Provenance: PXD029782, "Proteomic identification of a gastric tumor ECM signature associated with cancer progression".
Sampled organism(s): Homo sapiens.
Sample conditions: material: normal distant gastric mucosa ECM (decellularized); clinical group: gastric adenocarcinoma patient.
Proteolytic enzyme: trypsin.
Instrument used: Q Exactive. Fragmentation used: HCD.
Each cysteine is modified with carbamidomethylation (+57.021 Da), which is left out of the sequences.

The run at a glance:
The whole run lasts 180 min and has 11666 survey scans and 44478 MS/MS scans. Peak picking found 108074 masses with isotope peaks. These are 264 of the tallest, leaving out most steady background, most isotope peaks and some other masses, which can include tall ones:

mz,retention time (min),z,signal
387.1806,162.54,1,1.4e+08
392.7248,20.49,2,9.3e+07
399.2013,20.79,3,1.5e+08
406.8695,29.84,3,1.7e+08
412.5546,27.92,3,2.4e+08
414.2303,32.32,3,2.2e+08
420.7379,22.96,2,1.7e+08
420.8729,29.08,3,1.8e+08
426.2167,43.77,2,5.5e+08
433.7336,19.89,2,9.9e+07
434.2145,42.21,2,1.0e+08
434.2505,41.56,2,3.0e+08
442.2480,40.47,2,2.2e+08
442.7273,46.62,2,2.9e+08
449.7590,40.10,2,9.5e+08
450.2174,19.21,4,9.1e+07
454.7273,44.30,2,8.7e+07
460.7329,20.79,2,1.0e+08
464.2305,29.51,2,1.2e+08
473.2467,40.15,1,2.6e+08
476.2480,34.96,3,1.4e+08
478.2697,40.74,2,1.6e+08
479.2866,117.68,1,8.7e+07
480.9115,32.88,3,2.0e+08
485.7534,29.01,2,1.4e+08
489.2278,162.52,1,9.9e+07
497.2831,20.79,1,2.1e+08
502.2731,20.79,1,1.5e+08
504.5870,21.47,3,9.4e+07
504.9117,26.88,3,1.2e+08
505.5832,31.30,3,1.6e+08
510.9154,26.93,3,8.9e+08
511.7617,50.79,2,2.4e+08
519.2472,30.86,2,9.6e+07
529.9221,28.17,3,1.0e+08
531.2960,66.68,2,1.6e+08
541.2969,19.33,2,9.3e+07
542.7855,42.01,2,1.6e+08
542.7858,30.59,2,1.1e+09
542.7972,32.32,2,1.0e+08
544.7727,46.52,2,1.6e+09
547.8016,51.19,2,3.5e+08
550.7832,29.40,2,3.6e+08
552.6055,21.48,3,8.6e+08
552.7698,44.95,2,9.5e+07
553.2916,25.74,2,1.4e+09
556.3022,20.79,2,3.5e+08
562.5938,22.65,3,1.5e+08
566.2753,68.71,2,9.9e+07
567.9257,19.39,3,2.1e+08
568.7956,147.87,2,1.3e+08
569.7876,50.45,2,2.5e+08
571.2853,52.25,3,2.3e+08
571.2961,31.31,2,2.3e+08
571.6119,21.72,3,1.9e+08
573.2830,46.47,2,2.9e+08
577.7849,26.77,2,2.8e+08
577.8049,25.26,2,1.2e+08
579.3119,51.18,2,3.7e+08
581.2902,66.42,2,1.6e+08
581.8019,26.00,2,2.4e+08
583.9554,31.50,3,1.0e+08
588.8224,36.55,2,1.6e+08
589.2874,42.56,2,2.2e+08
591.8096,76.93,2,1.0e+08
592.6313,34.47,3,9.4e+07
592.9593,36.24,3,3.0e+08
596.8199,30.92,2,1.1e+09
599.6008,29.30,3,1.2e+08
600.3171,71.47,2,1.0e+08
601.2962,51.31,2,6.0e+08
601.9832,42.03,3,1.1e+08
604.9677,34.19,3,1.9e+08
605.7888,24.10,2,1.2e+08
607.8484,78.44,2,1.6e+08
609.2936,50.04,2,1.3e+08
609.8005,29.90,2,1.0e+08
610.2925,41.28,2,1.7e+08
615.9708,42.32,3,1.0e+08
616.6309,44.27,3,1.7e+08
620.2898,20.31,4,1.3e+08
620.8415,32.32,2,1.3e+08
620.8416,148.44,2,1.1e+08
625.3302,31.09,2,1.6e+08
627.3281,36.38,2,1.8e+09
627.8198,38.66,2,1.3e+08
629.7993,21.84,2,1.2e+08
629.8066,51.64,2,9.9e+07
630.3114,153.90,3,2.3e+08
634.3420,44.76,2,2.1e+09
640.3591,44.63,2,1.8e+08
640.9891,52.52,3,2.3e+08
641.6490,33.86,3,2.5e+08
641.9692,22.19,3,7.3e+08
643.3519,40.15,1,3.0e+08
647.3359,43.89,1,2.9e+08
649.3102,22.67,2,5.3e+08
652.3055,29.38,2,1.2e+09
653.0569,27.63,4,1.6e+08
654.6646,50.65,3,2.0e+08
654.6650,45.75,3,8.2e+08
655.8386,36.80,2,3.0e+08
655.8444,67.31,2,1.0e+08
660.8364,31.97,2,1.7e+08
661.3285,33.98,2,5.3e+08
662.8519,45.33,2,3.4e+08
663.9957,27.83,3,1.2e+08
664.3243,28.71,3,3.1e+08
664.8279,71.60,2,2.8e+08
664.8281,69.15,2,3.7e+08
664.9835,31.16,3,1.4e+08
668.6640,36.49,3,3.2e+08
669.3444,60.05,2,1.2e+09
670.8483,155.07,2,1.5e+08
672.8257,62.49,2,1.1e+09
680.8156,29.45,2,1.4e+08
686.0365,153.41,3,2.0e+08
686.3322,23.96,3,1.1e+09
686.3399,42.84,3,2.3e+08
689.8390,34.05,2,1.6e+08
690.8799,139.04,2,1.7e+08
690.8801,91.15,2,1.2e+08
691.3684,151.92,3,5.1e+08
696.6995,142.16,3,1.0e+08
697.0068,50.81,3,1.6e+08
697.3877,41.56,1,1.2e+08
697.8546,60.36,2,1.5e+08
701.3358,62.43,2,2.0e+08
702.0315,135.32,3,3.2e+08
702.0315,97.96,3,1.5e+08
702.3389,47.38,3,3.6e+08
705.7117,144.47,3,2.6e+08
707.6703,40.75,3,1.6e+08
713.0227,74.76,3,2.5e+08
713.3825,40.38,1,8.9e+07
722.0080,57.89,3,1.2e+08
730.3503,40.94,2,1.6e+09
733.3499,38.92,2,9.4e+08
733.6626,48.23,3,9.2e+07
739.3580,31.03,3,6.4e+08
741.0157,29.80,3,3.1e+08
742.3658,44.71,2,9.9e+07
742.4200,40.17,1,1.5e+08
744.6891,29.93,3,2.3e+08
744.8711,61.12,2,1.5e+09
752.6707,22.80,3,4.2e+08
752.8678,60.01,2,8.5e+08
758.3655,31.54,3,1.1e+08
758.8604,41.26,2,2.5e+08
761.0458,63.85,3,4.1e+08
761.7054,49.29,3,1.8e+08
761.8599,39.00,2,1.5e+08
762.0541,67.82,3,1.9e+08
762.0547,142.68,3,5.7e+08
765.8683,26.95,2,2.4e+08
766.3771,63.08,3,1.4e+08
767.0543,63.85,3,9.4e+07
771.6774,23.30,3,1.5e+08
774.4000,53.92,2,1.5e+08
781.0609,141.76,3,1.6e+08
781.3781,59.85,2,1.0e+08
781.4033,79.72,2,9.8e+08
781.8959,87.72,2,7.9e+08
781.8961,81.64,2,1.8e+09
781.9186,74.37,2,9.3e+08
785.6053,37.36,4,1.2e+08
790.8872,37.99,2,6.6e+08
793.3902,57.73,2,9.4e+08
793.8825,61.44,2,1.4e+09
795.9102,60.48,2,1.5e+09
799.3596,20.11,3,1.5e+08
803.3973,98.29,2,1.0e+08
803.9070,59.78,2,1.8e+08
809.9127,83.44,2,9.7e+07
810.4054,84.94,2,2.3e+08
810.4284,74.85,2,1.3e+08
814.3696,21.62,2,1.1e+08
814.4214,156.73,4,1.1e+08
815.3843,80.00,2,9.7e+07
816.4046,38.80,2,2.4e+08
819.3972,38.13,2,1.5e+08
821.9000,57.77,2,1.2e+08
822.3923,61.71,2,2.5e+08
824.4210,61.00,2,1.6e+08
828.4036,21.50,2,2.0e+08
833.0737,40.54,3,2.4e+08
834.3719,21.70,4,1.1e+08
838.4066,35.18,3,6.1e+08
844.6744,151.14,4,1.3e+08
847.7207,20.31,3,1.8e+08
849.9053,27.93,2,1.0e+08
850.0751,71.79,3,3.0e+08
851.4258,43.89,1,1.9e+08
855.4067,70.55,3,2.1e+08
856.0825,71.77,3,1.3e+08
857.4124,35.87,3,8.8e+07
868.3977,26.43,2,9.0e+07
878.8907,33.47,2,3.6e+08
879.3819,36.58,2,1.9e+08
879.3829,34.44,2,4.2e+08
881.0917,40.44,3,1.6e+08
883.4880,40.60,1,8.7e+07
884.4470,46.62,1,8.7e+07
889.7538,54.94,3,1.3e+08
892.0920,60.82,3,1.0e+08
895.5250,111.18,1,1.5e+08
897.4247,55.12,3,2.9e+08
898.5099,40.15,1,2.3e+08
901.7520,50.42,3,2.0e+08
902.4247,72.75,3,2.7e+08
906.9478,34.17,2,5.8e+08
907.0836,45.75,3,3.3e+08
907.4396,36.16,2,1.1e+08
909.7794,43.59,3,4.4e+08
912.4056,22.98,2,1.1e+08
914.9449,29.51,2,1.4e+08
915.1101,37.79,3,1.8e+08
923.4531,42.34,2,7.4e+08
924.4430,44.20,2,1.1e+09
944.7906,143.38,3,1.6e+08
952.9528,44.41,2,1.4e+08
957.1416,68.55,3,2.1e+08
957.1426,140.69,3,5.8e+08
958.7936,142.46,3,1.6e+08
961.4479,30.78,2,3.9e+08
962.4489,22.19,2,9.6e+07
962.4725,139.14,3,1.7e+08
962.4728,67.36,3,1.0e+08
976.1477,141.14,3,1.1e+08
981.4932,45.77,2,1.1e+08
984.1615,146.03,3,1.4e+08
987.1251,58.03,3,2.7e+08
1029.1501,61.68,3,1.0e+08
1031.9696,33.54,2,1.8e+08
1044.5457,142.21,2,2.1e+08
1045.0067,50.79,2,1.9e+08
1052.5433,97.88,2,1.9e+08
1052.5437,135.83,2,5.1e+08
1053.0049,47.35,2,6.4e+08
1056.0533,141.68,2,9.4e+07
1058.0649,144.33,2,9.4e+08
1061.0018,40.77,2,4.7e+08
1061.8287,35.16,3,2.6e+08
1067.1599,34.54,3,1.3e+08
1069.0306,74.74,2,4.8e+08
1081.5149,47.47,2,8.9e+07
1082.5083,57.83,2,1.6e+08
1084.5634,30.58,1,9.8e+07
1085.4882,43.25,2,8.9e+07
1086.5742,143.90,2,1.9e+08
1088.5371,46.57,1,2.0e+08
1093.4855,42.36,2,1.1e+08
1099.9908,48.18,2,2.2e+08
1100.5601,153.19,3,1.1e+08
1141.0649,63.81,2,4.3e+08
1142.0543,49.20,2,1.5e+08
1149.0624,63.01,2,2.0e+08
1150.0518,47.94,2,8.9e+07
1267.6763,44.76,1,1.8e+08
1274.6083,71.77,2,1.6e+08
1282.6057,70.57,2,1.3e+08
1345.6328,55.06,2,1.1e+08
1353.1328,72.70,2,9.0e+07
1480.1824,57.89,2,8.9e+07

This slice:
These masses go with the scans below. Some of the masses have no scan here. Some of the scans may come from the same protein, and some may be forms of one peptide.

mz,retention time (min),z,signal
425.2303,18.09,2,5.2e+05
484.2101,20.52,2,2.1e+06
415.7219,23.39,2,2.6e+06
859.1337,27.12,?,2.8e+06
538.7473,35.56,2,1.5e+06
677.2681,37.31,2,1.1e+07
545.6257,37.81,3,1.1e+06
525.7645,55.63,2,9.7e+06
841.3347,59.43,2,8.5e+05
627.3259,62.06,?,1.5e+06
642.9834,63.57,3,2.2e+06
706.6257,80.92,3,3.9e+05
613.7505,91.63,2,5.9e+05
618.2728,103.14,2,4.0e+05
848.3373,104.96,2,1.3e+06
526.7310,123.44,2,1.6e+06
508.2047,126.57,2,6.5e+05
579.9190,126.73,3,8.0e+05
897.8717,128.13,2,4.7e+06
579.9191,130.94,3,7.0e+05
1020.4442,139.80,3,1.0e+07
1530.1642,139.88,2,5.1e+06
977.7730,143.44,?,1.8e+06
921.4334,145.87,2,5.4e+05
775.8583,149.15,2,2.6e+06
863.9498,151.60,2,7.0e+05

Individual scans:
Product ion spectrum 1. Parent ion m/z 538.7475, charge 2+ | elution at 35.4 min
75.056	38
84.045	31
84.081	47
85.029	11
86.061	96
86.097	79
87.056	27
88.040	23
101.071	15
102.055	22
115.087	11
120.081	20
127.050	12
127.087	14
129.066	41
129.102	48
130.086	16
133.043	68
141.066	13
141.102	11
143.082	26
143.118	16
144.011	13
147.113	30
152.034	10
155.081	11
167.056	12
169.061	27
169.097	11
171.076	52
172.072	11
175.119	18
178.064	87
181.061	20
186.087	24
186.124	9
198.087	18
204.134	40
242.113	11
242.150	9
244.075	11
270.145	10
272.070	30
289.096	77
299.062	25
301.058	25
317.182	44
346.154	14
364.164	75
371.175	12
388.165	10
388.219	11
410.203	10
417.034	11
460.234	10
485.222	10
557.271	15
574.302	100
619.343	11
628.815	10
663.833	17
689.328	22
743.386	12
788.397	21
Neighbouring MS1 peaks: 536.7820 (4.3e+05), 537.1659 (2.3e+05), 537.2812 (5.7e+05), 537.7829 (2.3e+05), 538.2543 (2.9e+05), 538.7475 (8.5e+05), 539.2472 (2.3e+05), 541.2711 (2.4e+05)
Shortlist:
- CQVDPICGK | near certain
Protein: Fibrillin-1 (FBN1, P35555)
Matched peaks: 147.11 (y(1)), 204.13 (y(2)), 364.16 (y(3)), 574.30 (y(5)), 689.33 (y(6)), 788.40 (y(7)), 289.10 (b(2)), 388.17 (b(3)), 129.10 (y(1)-H2O), 130.09 (y(1)-NH3), 186.12 (y(2)-H2O), 346.15 (y(3)-H2O), 557.27 (y(5)-NH3), 272.07 (b(2)-NH3), 133.04 (a(1)), 371.18 (int. PIC), 84.05 (immonium Q-NH3), 84.08 (immonium K-NH3), 86.10 (immonium L/I), 88.04 (immonium D), 101.07 (immonium Q)

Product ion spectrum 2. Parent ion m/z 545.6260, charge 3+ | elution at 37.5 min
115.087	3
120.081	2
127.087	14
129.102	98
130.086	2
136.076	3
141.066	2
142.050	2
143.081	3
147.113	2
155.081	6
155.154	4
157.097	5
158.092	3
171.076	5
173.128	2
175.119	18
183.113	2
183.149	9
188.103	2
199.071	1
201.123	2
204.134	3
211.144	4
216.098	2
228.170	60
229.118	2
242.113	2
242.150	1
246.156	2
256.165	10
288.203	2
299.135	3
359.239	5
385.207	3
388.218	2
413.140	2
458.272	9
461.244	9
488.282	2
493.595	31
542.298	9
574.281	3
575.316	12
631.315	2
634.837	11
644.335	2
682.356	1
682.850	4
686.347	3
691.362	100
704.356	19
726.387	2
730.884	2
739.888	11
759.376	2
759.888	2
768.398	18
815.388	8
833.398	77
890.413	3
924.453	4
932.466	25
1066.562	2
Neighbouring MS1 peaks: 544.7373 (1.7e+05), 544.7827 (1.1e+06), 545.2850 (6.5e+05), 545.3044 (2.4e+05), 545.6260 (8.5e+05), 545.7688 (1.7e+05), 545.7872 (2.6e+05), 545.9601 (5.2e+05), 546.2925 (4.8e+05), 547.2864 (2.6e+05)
Shortlist:
- VGPP[Oxidation]GQP[Oxidation]GLRGEP[Oxidation]GIR | likely
Protein: Collagen alpha-2(VIII) chain (COL8A2, P25067), if the peptide is right
Matched peaks: 175.12 (y(1)), 288.20 (y(2)), 458.27 (y(4)), 644.34 (y(6)), 542.30 (y(10)++), 634.84 (y(12)++), 691.36 (y(13)++), 461.24 (y(13)+++), 739.89 (y(14)++), 493.60 (y(14)+++), 768.40 (y(15)++), 157.10 (b(2)), 730.88 (b(15)++), 158.09 (y(1)-NH3), 1066.56 (y(10)-NH3), 682.36 (y(13)-H2O++), 682.85 (y(13)-NH3++), 759.89 (y(15)-NH3++), 129.10 (a(2)), 127.09 (int. GP-CO), 143.08 (int. P[Oxidation]G-CO), 155.08 (int. GP), 171.08 (int. P[Oxidation]G), 242.11 (int. QP[Oxidation]), 299.14 (int. P[Oxidation]GQ)

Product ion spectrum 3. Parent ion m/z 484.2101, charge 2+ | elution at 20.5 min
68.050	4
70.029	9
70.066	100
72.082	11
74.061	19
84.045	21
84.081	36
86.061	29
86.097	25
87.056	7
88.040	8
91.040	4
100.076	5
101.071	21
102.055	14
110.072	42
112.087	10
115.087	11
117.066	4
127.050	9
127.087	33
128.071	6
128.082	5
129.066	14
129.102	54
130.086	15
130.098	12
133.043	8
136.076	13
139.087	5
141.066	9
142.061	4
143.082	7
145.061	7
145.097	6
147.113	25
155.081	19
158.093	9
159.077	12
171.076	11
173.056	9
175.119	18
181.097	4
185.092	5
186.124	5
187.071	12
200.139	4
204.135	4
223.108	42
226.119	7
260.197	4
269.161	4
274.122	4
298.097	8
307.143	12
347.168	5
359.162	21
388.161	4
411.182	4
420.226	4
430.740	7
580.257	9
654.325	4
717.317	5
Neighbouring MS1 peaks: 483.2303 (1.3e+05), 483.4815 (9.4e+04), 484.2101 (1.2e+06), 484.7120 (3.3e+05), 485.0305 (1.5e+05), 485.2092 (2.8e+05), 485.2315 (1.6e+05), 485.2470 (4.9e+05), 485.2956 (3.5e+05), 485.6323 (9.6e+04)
Shortlist:
- SYHCICK | likely
Protein: Fibrillin-1 (FBN1, P35555), if the peptide is right
Matched peaks: 147.11 (y(1)), 307.14 (y(2)), 420.23 (y(3)), 580.26 (y(4)), 717.32 (y(5)), 359.16 (y(5)++), 388.16 (b(3)), 129.10 (y(1)-H2O), 130.09 (y(1)-NH3), 223.11 (a(2)), 411.18 (int. HCI), 84.08 (immonium K-NH3), 86.10 (immonium L/I), 110.07 (immonium H), 133.04 (immonium C(cam)), 136.08 (immonium Y)

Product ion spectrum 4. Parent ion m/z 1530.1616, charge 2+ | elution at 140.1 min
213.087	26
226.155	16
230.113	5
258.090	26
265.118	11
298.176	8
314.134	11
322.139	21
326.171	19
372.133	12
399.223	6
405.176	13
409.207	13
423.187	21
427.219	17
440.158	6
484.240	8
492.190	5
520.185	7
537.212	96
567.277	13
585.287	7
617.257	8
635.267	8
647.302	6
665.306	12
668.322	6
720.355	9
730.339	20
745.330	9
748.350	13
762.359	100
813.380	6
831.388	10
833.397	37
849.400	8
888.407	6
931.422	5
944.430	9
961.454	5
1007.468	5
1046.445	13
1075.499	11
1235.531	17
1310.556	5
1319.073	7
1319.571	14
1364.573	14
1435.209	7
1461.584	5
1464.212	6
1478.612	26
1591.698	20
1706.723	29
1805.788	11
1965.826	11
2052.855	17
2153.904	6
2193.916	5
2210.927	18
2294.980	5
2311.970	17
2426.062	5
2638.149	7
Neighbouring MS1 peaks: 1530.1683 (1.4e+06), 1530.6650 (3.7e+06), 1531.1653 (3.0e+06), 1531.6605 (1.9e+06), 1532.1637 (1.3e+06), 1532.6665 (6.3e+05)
Shortlist:
- TGYTPDITGTSCVDLNECNQAPKPCNF | near certain
Protein: Fibrillin-1 (FBN1, P35555)
Matched peaks: 440.16 (y(3)), 537.21 (y(4)), 665.31 (y(5)), 762.36 (y(6)), 833.40 (y(7)), 961.45 (y(8)), 1075.50 (y(9)), 1235.53 (y(10)), 1364.57 (y(11)), 1478.61 (y(12)), 1591.70 (y(13)), 1706.72 (y(14)), 1805.79 (y(15)), 1965.83 (y(16)), 2052.86 (y(17)), 2153.90 (y(18)), 2210.93 (y(19)), 2311.97 (y(20)), 1319.07 (y(23)++), 322.14 (b(3)), 423.19 (b(4)), 635.27 (b(6)), 748.35 (b(7)), 849.40 (b(8)), 1007.47 (b(10)), 520.19 (y(4)-NH3), 745.33 (y(6)-NH3), 944.43 (y(8)-NH3), 1461.58 (y(12)-NH3), 2193.92 (y(19)-NH3), 1310.56 (y(23)-NH3++), 405.18 (b(4)-H2O), 617.26 (b(6)-H2O), 730.34 (b(7)-H2O), 831.39 (b(8)-H2O), 888.41 (b(9)-H2O), 720.36 (a(7)), 213.09 (int. PD), 226.16 (int. PK), 258.09 (int. PC), 265.12 (int. YT), 314.13 (int. TPD), 326.17 (int. PDI), 372.13 (int. PCN), 427.22 (int. TPDI), 484.24 (int. PDITG), 585.29 (int. PDITGT), 1319.57 (y(23)++ isotope)

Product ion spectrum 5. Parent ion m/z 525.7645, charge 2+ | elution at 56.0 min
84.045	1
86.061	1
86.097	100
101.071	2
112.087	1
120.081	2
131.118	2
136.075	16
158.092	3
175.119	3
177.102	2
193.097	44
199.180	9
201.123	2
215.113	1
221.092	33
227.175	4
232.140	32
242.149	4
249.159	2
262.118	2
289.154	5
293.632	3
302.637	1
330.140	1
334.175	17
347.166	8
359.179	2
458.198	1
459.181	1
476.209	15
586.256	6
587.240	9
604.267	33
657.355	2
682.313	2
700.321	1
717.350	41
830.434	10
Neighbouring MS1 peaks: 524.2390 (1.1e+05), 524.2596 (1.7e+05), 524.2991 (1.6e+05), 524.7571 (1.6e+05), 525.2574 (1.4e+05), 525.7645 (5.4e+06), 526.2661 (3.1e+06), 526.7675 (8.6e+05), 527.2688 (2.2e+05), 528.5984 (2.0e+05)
Shortlist:
- GYILQEDGR | near certain
Protein: Fibrillin-1 (FBN1, P35555)
Matched peaks: 175.12 (y(1)), 232.14 (y(2)), 347.17 (y(3)), 476.21 (y(4)), 604.27 (y(5)), 302.64 (y(5)++), 717.35 (y(6)), 359.18 (y(6)++), 830.43 (y(7)), 221.09 (b(2)), 334.18 (b(3)), 158.09 (y(1)-NH3), 215.11 (y(2)-NH3), 330.14 (y(3)-NH3), 458.20 (y(4)-H2O), 459.18 (y(4)-NH3), 586.26 (y(5)-H2O), 587.24 (y(5)-NH3), 293.63 (y(5)-H2O++), 700.32 (y(6)-NH3), 193.10 (a(2)), 199.18 (int. IL-CO), 227.18 (int. IL), 242.15 (int. LQ), 84.05 (immonium E-H2O), 86.10 (immonium L/I), 101.07 (immonium Q), 112.09 (immonium R-NH3), 136.08 (immonium Y)

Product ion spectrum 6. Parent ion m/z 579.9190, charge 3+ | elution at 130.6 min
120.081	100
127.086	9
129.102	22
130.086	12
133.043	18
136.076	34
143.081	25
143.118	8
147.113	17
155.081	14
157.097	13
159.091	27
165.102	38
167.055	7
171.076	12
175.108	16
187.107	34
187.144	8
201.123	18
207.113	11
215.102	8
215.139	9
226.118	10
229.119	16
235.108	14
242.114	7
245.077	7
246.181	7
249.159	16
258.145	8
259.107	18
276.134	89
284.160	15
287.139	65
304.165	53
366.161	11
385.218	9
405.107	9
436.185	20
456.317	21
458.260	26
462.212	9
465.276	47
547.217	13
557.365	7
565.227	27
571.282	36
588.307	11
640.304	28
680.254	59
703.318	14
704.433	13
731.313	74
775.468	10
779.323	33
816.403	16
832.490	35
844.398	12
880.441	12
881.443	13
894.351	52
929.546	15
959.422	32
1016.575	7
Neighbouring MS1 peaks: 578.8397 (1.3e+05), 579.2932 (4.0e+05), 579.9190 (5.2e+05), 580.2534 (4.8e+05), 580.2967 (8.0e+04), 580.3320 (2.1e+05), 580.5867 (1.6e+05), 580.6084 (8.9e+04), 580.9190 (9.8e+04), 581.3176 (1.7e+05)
Shortlist:
- DLRGECIDVDECEK | near certain
Protein: Fibrillin-1 (FBN1, P35555)
Matched peaks: 147.11 (y(1)), 436.19 (y(3)), 565.23 (y(4)), 680.25 (y(5)), 779.32 (y(6)), 894.35 (y(7)), 229.12 (b(2)), 385.22 (b(3)), 571.28 (b(5)), 731.31 (b(6)), 366.16 (b(6)++), 844.40 (b(7)), 959.42 (b(8)), 129.10 (y(1)-H2O), 130.09 (y(1)-NH3), 258.15 (y(2)-H2O), 547.22 (y(4)-H2O), 201.12 (a(2)), 703.32 (a(6)), 816.40 (a(7)), 405.11 (int. DEC), 133.04 (immonium C(cam))

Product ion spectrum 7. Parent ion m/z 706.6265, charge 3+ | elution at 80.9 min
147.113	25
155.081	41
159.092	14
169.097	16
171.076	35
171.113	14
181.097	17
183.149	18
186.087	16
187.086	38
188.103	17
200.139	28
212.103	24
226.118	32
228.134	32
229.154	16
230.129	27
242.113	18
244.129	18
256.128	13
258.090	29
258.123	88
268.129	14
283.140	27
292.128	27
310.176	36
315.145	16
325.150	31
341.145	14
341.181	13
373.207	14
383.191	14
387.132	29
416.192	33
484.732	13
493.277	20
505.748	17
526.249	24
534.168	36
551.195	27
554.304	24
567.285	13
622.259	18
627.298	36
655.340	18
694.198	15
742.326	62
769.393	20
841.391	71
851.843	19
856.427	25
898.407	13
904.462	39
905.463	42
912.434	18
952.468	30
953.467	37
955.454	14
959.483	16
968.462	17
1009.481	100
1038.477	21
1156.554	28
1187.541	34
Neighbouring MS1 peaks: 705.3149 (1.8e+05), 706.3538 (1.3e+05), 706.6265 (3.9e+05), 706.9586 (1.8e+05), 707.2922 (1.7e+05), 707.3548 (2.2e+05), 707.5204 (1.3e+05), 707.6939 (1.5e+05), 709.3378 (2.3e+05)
Shortlist:
- AWGTPCEM[Oxidation]CPAVN[Deamidated]TSEYK | likely
- AWGTP[Oxidation]CEMCPAVN[Deamidated]TSEYK | long shot
Protein: Fibrillin-1 (FBN1, P35555)
Matched peaks, assuming the first: 147.11 (y(1)), 310.18 (y(2)), 526.25 (y(4)), 627.30 (y(5)), 742.33 (y(6)), 841.39 (y(7)), 912.43 (y(8)), 1009.48 (y(9)), 851.84 (y(14)++), 258.12 (b(2)), 315.15 (b(3)), 416.19 (b(4)), 230.13 (a(2)), 256.13 (int. GTP), 383.19 (int. PAVN[Deamidated]), 387.13 (int. PCE), 534.17 (int. PCEM[Oxidation]), 694.20 (int. PCEM[Oxidation]C), 159.09 (immonium W)

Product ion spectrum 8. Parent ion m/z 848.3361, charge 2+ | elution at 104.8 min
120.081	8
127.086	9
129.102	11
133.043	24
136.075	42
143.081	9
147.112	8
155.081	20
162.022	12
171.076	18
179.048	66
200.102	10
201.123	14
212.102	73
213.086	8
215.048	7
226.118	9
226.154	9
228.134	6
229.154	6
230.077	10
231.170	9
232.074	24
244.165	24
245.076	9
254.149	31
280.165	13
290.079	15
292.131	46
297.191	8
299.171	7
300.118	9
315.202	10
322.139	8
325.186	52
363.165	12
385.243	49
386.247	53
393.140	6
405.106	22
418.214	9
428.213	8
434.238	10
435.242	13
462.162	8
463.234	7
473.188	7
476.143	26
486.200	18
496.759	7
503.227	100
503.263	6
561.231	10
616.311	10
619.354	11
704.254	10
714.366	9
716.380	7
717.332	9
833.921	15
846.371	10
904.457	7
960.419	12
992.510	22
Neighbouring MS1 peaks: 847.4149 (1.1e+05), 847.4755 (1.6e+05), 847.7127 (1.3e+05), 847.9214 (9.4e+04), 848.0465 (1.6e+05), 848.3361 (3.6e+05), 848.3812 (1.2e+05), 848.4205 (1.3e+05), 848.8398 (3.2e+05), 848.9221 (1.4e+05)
Shortlist:
- ACEDIDECSLPNIC | near certain
Protein: Fibrillin-1 (FBN1, P35555)
Matched peaks: 179.05 (y(1)), 292.13 (y(2)), 503.23 (y(4)), 616.31 (y(5)), 232.07 (b(2)), 476.14 (b(4)), 704.25 (b(6)), 486.20 (y(4)-NH3), 325.19 (int. LPN), 405.11 (int. CED), 473.19 (int. EDID), 133.04 (immonium C(cam))

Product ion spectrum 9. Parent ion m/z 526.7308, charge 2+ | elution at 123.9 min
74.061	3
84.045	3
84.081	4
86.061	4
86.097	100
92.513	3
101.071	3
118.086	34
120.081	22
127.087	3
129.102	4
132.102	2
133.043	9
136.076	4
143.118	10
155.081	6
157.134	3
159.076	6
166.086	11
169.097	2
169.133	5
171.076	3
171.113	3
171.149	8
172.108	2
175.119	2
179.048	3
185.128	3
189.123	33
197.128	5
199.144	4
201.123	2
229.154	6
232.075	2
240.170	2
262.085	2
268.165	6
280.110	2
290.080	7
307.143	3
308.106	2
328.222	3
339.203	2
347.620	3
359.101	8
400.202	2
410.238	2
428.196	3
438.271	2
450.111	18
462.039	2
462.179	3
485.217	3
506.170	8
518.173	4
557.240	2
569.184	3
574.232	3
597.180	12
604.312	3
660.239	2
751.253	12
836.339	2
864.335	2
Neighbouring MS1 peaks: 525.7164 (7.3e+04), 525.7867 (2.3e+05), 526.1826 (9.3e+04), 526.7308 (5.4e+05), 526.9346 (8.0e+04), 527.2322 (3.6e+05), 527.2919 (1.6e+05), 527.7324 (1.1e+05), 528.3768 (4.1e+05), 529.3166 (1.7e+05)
Shortlist:
- CECFPGLAV | near certain
Protein: Fibrillin-1 (FBN1, P35555)
Matched peaks: 118.09 (y(1)), 189.12 (y(2)), 290.08 (b(2)), 450.11 (b(3)), 597.18 (b(4)), 751.25 (b(6)), 864.34 (b(7)), 171.11 (y(2)-H2O), 133.04 (a(1)), 262.09 (a(2)), 569.18 (a(4)), 836.34 (a(7)), 127.09 (int. PG-CO), 155.08 (int. PG), 157.13 (int. LA-CO), 185.13 (int. LA), 268.17 (int. PGL), 280.11 (int. CF-CO), 308.11 (int. CF), 339.20 (int. PGLA), 462.18 (int. CFPG), 84.05 (immonium E-H2O), 86.10 (immonium L/I), 120.08 (immonium F)

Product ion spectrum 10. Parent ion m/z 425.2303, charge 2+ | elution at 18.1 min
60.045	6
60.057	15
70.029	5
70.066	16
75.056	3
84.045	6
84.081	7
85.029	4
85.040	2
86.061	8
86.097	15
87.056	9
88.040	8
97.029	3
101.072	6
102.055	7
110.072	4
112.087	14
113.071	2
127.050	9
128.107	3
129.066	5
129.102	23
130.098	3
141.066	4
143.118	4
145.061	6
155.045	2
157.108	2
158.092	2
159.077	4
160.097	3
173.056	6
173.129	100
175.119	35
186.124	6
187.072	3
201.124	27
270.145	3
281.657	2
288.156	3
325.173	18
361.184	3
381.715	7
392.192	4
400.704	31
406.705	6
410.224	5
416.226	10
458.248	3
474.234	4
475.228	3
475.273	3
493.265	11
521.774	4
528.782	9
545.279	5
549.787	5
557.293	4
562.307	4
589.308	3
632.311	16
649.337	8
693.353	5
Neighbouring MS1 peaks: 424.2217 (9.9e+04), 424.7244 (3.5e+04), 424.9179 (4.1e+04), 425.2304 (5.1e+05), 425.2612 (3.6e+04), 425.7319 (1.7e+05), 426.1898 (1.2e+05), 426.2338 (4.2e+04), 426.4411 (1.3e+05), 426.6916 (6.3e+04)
Shortlist:
- SLSSSGRR | near certain
Protein: Fibrillin-1 (FBN1, P35555)
Matched peaks: 175.12 (y(1)), 475.27 (y(4)), 562.31 (y(5)), 281.66 (y(5)++), 649.34 (y(6)), 325.17 (y(6)++), 381.72 (y(7)++), 201.12 (b(2)), 288.16 (b(3)), 157.11 (y(1)-H2O), 158.09 (y(1)-NH3), 458.25 (y(4)-NH3), 545.28 (y(5)-NH3), 632.31 (y(6)-NH3), 270.15 (b(3)-H2O), 60.05 (a(1)), 173.13 (a(2)), 416.23 (precursor-H2O++), 127.05 (int. SG-H2O), 145.06 (int. SG), 86.10 (immonium L/I), 112.09 (immonium R-NH3)

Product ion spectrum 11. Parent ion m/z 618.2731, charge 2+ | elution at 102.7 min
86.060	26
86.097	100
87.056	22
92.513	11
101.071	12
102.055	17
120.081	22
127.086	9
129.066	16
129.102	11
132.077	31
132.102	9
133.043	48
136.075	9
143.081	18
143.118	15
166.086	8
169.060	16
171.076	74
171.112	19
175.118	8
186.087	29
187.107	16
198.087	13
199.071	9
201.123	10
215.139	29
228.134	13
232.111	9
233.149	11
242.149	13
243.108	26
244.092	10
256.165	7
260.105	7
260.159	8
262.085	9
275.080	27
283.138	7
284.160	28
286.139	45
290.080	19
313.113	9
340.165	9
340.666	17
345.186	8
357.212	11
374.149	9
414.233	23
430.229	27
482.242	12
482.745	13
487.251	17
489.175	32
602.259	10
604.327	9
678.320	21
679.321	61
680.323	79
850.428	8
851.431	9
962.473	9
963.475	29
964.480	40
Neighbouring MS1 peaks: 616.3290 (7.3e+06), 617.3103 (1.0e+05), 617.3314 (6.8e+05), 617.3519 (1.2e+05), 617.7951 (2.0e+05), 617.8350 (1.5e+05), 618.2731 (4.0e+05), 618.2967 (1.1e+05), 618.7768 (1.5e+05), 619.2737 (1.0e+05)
Shortlist:
- NCVDINECVL | likely
Protein: Fibrillin-1 (FBN1, P35555), if the peptide is right
Matched peaks: 132.10 (y(1)), 275.08 (b(2)), 374.15 (b(3)), 489.18 (b(4)), 602.26 (b(5)), 87.06 (a(1)), 86.10 (immonium L/I), 102.06 (immonium E), 133.04 (immonium C(cam))

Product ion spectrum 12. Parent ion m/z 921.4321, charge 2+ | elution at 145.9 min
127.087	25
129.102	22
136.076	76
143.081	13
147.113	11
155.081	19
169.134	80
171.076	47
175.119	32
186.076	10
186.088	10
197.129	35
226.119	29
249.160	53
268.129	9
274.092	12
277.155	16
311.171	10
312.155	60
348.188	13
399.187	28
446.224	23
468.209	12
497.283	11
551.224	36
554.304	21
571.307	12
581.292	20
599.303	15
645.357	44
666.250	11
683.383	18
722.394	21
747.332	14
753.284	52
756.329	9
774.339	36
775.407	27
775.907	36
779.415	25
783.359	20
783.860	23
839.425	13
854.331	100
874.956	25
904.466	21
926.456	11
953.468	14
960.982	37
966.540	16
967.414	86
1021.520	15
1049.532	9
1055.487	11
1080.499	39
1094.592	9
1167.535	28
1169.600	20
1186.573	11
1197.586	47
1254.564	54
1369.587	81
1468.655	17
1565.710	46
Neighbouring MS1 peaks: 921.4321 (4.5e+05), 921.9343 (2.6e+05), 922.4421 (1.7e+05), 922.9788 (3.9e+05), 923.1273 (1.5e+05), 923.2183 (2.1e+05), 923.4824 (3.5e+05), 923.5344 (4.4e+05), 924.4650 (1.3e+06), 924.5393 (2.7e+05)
Shortlist:
- YLPVN[Deamidated]SSLLTSDCSER | near certain
Protein: IgGFc-binding protein (FCGBP, Q9Y6R7)
Matched peaks: 175.12 (y(1)), 551.22 (y(4)), 666.25 (y(5)), 753.28 (y(6)), 854.33 (y(7)), 967.41 (y(8)), 1080.50 (y(9)), 1167.54 (y(10)), 1254.56 (y(11)), 1369.59 (y(12)), 1468.66 (y(13)), 1565.71 (y(14)), 783.36 (y(14)++), 277.16 (b(2)), 249.16 (a(2)), 169.13 (int. PV-CO), 197.13 (int. PV), 312.16 (int. PVN[Deamidated]), 399.19 (int. PVN[Deamidated]S), 599.30 (int. PVN[Deamidated]SSL), 136.08 (immonium Y), 783.86 (y(14)++ isotope)

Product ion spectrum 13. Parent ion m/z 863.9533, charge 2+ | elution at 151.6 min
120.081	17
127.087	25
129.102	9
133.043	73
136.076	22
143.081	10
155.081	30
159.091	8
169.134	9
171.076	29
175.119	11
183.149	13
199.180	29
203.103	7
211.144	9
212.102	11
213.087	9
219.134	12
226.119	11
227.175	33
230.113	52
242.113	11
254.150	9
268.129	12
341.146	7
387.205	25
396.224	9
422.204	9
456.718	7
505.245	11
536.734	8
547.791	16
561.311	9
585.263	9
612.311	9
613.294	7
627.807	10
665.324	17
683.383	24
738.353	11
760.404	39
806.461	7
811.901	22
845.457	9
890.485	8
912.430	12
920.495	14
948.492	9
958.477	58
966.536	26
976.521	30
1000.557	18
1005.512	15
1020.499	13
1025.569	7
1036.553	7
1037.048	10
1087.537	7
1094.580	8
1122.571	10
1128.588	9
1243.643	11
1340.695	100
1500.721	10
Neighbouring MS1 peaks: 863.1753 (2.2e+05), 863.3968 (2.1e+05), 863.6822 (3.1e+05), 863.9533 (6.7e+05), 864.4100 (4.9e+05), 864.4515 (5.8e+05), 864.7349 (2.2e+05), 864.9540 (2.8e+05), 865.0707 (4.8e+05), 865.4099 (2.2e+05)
Shortlist:
- ILCPGGEGFRPNPITV | likely
Protein: Fibrillin-1 (FBN1, P35555), if the peptide is right
Matched peaks: 219.13 (y(2)), 1000.56 (y(9)), 1243.64 (y(12)), 1340.70 (y(13)), 1500.72 (y(14)), 227.18 (b(2)), 387.21 (b(3)), 1087.54 (b(10)), 199.18 (a(2)), 212.10 (int. PGG), 341.15 (int. PGGE), 120.08 (immonium F), 133.04 (immonium C(cam))

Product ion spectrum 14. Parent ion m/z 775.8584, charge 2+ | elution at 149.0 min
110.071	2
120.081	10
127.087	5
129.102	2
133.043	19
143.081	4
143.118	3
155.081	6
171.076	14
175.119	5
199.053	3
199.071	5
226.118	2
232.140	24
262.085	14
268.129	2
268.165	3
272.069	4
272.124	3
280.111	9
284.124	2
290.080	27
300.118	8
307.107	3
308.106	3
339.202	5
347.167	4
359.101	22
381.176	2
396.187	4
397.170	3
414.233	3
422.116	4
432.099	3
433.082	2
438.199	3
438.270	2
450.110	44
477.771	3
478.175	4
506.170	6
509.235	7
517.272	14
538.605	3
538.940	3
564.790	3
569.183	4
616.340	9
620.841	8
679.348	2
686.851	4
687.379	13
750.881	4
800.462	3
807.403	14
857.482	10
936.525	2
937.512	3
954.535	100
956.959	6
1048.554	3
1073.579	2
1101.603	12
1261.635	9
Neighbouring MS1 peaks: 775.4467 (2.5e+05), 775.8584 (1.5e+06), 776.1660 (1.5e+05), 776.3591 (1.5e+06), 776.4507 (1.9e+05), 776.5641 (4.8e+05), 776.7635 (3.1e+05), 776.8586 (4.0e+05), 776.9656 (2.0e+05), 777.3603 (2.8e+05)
Against scan 9, the neutral mass is about 498.26 Da heavier. Shared peaks include that scan's b(2) and b(3). Moved by the same mass: scan 9's y(1) to 616.34 (y(6) here), y(2) to 687.38 (y(7) here).
Shortlist:
- CECFPGLAVGLDGR | near certain
Protein: Fibrillin-1 (FBN1, P35555)
Matched peaks: 175.12 (y(1)), 232.14 (y(2)), 347.17 (y(3)), 517.27 (y(5)), 616.34 (y(6)), 687.38 (y(7)), 800.46 (y(8)), 857.48 (y(9)), 954.54 (y(10)), 477.77 (y(10)++), 1101.60 (y(11)), 1261.64 (y(12)), 290.08 (b(2)), 450.11 (b(3)), 936.53 (y(10)-H2O), 937.51 (y(10)-NH3), 272.07 (b(2)-H2O), 432.10 (b(3)-H2O), 133.04 (a(1)), 262.09 (a(2)), 422.12 (a(3)), 127.09 (int. PG-CO), 155.08 (int. PG), 268.17 (int. PGL), 280.11 (int. CF-CO), 308.11 (int. CF), 339.20 (int. PGLA), 438.27 (int. PGLAV), 120.08 (immonium F)

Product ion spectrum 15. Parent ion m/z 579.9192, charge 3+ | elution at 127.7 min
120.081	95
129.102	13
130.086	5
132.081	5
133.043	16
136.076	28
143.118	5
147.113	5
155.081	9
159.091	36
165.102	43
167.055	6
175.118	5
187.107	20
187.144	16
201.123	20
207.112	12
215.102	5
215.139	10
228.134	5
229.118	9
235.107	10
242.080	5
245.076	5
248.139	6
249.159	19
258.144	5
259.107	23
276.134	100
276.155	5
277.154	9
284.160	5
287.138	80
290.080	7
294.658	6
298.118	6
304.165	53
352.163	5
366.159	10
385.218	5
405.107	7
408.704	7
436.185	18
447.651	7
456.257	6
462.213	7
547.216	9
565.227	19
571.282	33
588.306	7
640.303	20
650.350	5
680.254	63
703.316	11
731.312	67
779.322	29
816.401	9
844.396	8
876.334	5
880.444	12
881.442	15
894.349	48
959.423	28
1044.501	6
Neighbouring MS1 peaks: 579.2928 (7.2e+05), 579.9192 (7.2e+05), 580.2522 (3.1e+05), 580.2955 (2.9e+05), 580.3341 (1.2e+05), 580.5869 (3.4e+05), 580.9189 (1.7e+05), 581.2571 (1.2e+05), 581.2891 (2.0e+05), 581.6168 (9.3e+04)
Same precursor as scan 6, but 3 min earlier. The peaks in common include scan 6's b(7), b(8), y(1), y(3), y(4), y(5), y(6) and y(7).
Shortlist:
- DLRGECIDVDECEK | near certain
Protein: Fibrillin-1 (FBN1, P35555)
Matched peaks: 147.11 (y(1)), 276.16 (y(2)), 436.19 (y(3)), 565.23 (y(4)), 680.25 (y(5)), 779.32 (y(6)), 894.35 (y(7)), 229.12 (b(2)), 385.22 (b(3)), 571.28 (b(5)), 731.31 (b(6)), 366.16 (b(6)++), 844.40 (b(7)), 959.42 (b(8)), 129.10 (y(1)-H2O), 130.09 (y(1)-NH3), 258.14 (y(2)-H2O), 547.22 (y(4)-H2O), 876.33 (y(7)-H2O), 201.12 (a(2)), 703.32 (a(6)), 816.40 (a(7)), 405.11 (int. DEC), 456.26 (int. LRGE), 133.04 (immonium C(cam))

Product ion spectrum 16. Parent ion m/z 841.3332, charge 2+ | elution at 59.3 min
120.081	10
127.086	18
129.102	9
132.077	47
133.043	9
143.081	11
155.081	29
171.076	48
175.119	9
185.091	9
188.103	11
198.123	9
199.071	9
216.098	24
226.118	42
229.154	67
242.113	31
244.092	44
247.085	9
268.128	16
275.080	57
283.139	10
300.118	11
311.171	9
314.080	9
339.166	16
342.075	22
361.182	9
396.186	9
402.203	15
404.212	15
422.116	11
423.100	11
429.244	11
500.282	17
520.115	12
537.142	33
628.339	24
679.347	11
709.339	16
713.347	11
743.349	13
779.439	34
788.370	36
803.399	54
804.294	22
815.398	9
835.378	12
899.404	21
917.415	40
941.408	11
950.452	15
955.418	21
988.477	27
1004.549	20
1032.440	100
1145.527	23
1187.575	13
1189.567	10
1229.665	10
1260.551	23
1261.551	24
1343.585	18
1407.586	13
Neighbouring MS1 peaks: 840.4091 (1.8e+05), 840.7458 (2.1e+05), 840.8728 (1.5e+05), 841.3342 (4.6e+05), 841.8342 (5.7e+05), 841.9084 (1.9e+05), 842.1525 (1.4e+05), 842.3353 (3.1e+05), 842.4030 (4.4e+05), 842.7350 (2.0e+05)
Shortlist:
- NCM[Oxidation]DIDECQRDPL | near certain
Protein: Fibrillin-1 (FBN1, P35555)
Matched peaks: 229.15 (y(2)), 500.28 (y(4)), 628.34 (y(5)), 788.37 (y(6)), 917.42 (y(7)), 1032.44 (y(8)), 1145.53 (y(9)), 1260.55 (y(10)), 1407.59 (y(11)), 275.08 (b(2)), 422.12 (b(3)), 537.14 (b(4)), 899.40 (y(7)-H2O), 1343.59 (y(11)-CH4SO), 520.12 (b(4)-NH3), 247.09 (a(2)), 423.10 (int. CM[Oxidation]D), 133.04 (immonium C(cam)), 1261.55 (y(10) isotope)

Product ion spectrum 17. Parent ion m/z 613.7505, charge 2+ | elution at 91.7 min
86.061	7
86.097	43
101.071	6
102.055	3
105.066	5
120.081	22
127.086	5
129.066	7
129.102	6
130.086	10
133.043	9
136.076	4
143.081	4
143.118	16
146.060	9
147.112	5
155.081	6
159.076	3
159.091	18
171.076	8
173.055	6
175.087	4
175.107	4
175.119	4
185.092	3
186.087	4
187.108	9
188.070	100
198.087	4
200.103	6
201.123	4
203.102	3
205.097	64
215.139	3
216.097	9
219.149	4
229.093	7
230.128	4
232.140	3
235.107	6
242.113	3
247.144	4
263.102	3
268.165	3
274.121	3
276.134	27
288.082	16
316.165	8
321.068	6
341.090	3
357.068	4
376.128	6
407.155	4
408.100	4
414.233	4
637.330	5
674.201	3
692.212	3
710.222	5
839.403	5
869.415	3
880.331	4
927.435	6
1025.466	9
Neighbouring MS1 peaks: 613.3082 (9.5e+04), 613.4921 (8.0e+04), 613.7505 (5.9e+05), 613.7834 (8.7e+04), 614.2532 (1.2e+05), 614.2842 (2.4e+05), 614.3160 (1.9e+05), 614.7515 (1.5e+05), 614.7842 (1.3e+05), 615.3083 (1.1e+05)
Shortlist:
- SQCCSSLGAAW | near certain
Protein: Fibrillin-1 (FBN1, P35555)
Matched peaks: 205.10 (y(1)), 276.13 (y(2)), 216.10 (b(2)), 376.13 (b(3)), 710.22 (b(6)), 880.33 (b(8)), 198.09 (b(2)-H2O), 692.21 (b(6)-H2O), 200.10 (int. GAA), 408.10 (int. CCS), 86.10 (immonium L/I), 101.07 (immonium Q), 133.04 (immonium C(cam)), 159.09 (immonium W)

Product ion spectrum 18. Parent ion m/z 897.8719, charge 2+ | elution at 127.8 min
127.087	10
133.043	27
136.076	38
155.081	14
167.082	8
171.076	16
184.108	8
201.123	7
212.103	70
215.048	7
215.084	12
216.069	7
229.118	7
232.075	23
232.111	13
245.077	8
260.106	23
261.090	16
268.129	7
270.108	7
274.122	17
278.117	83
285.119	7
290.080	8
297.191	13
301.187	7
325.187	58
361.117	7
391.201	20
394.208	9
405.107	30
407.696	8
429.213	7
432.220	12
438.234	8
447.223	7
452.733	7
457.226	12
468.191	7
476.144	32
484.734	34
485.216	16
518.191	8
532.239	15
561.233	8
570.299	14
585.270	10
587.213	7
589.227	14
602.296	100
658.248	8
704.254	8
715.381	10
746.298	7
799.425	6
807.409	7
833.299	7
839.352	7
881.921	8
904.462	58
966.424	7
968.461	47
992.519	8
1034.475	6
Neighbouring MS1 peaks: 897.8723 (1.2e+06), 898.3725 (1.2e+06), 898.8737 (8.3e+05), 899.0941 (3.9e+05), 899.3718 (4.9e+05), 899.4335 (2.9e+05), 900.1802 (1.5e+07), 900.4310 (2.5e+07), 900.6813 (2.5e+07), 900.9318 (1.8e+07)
Against scan 8, this peptide measures about 99.07 Da heavier. Shared peaks include scan 8's b(2), b(4) and b(6). Moved by the same mass: scan 8's y(1) to 278.12 (y(2) here), y(2) to 391.20 (y(3) here), y(4) to 602.30 (y(5) here), y(5) to 715.38 (y(6) here).
Shortlist:
- ACEDIDECSLPNICV | near certain
Protein: Fibrillin-1 (FBN1, P35555)
Matched peaks: 278.12 (y(2)), 391.20 (y(3)), 602.30 (y(5)), 715.38 (y(6)), 232.08 (b(2)), 361.12 (b(3)), 476.14 (b(4)), 589.23 (b(5)), 704.25 (b(6)), 833.30 (b(7)), 260.11 (y(2)-H2O), 585.27 (y(5)-NH3), 561.23 (a(5)), 325.19 (int. LPN), 405.11 (int. CED), 485.22 (int. PNIC), 518.19 (int. CEDI), 133.04 (immonium C(cam))

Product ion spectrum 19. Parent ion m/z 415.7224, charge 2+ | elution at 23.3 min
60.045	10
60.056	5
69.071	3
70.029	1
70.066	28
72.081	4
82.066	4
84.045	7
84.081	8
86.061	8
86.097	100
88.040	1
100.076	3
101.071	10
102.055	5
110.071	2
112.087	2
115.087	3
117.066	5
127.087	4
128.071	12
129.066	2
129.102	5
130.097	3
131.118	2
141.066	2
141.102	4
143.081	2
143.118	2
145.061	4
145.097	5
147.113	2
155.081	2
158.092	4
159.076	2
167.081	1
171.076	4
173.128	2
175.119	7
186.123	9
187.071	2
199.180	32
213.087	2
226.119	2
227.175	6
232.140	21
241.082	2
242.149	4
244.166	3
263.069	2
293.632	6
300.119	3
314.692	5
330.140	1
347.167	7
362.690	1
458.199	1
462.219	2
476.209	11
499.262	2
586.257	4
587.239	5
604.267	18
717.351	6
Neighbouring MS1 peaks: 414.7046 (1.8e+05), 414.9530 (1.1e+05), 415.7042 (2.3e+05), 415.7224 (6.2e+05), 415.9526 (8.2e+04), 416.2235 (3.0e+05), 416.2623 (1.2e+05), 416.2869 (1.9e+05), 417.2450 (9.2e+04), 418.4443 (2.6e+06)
Relative to scan 5, the neutral mass is about 220.08 Da lighter. Shared peaks include scan 5's y(1), y(2), y(3), y(4), y(5) and y(6).
Shortlist:
- ILQEDGR | near certain
Protein: Fibrillin-1 (FBN1, P35555)
Matched peaks: 175.12 (y(1)), 232.14 (y(2)), 347.17 (y(3)), 476.21 (y(4)), 604.27 (y(5)), 717.35 (y(6)), 227.18 (b(2)), 158.09 (y(1)-NH3), 330.14 (y(3)-NH3), 458.20 (y(4)-H2O), 586.26 (y(5)-H2O), 587.24 (y(5)-NH3), 293.63 (y(5)-H2O++), 199.18 (a(2)), 242.15 (int. LQ), 84.05 (immonium E-H2O), 86.10 (immonium L/I), 88.04 (immonium D), 101.07 (immonium Q), 102.06 (immonium E), 112.09 (immonium R-NH3)

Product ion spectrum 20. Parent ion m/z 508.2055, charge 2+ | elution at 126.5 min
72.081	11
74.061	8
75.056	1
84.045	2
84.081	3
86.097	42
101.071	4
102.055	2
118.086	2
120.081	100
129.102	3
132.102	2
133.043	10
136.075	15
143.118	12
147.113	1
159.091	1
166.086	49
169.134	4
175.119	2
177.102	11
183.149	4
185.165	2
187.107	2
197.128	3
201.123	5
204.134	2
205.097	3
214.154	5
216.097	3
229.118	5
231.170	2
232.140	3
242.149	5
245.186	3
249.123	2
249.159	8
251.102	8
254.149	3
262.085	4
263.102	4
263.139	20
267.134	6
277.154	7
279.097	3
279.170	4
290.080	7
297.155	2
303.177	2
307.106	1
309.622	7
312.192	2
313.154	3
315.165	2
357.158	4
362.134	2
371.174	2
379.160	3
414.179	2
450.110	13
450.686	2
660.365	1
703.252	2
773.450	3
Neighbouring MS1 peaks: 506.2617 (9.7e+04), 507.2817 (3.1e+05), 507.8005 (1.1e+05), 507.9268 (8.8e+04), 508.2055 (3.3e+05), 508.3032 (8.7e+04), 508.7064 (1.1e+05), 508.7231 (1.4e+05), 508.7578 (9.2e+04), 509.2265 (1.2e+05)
Shortlist:
- CECPVGFF | very likely
Protein: Fibrillin-1 (FBN1, P35555)
Matched peaks: 166.09 (y(1)), 313.15 (y(2)), 290.08 (b(2)), 450.11 (b(3)), 703.25 (b(6)), 133.04 (a(1)), 262.09 (a(2)), 169.13 (int. PV-CO), 177.10 (int. GF-CO), 197.13 (int. PV), 205.10 (int. GF), 254.15 (int. PVG), 357.16 (int. CPV), 414.18 (int. CPVG), 72.08 (immonium V), 84.05 (immonium E-H2O), 102.06 (immonium E), 120.08 (immonium F)

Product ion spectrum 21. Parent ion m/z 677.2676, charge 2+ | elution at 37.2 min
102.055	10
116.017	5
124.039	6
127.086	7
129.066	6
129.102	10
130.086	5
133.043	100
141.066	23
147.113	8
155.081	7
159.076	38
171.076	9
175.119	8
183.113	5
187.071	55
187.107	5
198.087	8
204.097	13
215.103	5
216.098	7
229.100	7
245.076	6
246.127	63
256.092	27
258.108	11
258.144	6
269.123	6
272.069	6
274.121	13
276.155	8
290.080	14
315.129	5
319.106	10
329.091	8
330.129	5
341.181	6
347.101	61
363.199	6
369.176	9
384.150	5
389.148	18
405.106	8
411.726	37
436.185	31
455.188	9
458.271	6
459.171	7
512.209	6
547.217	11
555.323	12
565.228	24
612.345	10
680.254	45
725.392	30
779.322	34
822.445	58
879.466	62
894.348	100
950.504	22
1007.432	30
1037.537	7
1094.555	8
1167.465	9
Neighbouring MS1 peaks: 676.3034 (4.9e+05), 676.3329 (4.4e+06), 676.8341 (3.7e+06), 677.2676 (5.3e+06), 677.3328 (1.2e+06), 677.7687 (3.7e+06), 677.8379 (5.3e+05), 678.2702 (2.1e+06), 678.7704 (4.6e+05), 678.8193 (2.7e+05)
Compared with scan 6, the neutral mass is about 384.21 Da lighter. The peaks in common include scan 6's y(1), y(3), y(4), y(5), y(6) and y(7). Shifted by that mass: that scan's b(5) to 187.07 (b(2) here), b(6) to 347.10 (b(3) here).
Shortlist:
- GECIDVDECEK | near certain
Protein: Fibrillin-1 (FBN1, P35555)
Matched peaks: 147.11 (y(1)), 276.16 (y(2)), 436.19 (y(3)), 565.23 (y(4)), 680.25 (y(5)), 779.32 (y(6)), 894.35 (y(7)), 1007.43 (y(8)), 1167.47 (y(9)), 187.07 (b(2)), 347.10 (b(3)), 129.10 (y(1)-H2O), 130.09 (y(1)-NH3), 258.14 (y(2)-H2O), 547.22 (y(4)-H2O), 329.09 (b(3)-H2O), 159.08 (a(2)), 319.11 (a(3)), 187.11 (int. DV-CO), 215.10 (int. DV), 245.08 (int. DE), 246.13 (int. CI-CO), 272.07 (int. EC-H2O), 274.12 (int. CI), 290.08 (int. EC), 330.13 (int. DVD), 389.15 (int. CID), 405.11 (int. DEC), 459.17 (int. DVDE), 102.06 (immonium E), 133.04 (immonium C(cam))

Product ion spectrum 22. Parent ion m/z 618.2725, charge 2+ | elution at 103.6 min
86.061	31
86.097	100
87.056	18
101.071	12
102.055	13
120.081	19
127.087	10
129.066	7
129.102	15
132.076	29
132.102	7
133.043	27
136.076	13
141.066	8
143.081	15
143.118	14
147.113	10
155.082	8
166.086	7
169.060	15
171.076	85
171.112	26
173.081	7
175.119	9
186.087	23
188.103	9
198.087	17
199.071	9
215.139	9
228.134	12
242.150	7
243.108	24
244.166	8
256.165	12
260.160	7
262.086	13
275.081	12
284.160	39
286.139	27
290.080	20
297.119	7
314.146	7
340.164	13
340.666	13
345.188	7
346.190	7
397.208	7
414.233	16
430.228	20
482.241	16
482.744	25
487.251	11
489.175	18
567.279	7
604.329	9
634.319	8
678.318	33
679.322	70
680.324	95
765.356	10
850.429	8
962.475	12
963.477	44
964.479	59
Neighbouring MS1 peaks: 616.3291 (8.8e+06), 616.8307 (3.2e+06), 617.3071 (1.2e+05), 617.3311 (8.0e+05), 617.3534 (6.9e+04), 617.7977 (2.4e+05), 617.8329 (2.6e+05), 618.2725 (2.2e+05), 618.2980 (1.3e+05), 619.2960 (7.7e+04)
Shortlist:
- NCVDINECVL | long shot
Protein: Fibrillin-1 (FBN1, P35555), if the peptide is right
Matched peaks: 132.10 (y(1)), 275.08 (b(2)), 489.18 (b(4)), 87.06 (a(1)), 86.10 (immonium L/I), 102.06 (immonium E), 133.04 (immonium C(cam))

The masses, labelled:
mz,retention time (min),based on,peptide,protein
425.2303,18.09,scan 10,SLSSSGRR,FBN1
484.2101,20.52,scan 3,SYHCICK (uncertain),"FBN1, if the peptide is right"
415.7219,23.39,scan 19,ILQEDGR,FBN1
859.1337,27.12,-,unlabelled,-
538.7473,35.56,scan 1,CQVDPICGK,FBN1
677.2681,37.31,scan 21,GECIDVDECEK,FBN1
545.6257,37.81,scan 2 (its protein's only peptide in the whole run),VGPP[Oxidation]GQP[Oxidation]GLRGEP[Oxidation]GIR (uncertain),"COL8A2, if the peptide is right (rests on one peptide)"
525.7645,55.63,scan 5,GYILQEDGR,FBN1
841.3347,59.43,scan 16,NCM[Oxidation]DIDECQRDPL,FBN1
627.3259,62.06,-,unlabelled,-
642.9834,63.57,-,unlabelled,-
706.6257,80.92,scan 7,AWGTPCEM[Oxidation]CPAVN[Deamidated]TSEYK (site uncertain),FBN1
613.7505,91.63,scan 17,SQCCSSLGAAW,FBN1
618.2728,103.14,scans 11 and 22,NCVDINECVL (uncertain),"FBN1, if the peptide is right"
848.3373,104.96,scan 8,ACEDIDECSLPNIC,FBN1
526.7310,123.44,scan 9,CECFPGLAV,FBN1
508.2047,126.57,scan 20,CECPVGFF,FBN1
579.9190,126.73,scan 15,DLRGECIDVDECEK,FBN1
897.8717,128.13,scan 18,ACEDIDECSLPNICV,FBN1
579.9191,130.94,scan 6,DLRGECIDVDECEK,FBN1
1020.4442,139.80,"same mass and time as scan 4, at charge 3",TGYTPDITGTSCVDLNECNQAPKPCNF,FBN1
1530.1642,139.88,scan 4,TGYTPDITGTSCVDLNECNQAPKPCNF,FBN1
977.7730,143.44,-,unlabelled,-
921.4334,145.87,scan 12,YLPVN[Deamidated]SSLLTSDCSER,FCGBP
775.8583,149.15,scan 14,CECFPGLAVGLDGR,FBN1
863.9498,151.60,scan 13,ILCPGGEGFRPNPITV (uncertain),"FBN1, if the peptide is right"

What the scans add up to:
- Scans 1, 4, 5, 6, 7, 8, 9, 10, 14, 15, 16, 17, 18, 19, 20 and 21: 15 peptides of Fibrillin-1 (FBN1, P35555). These scans cover residues 483-496, 637-650, 873-883, 890-898, 1110-1122, 1443-1457, 1569-1586, 1791-1798, 2045-2052, 2431-2457 and 2473-2481 of its 2871 residues. Scans 3, 11, 13 and 22 may belong here too.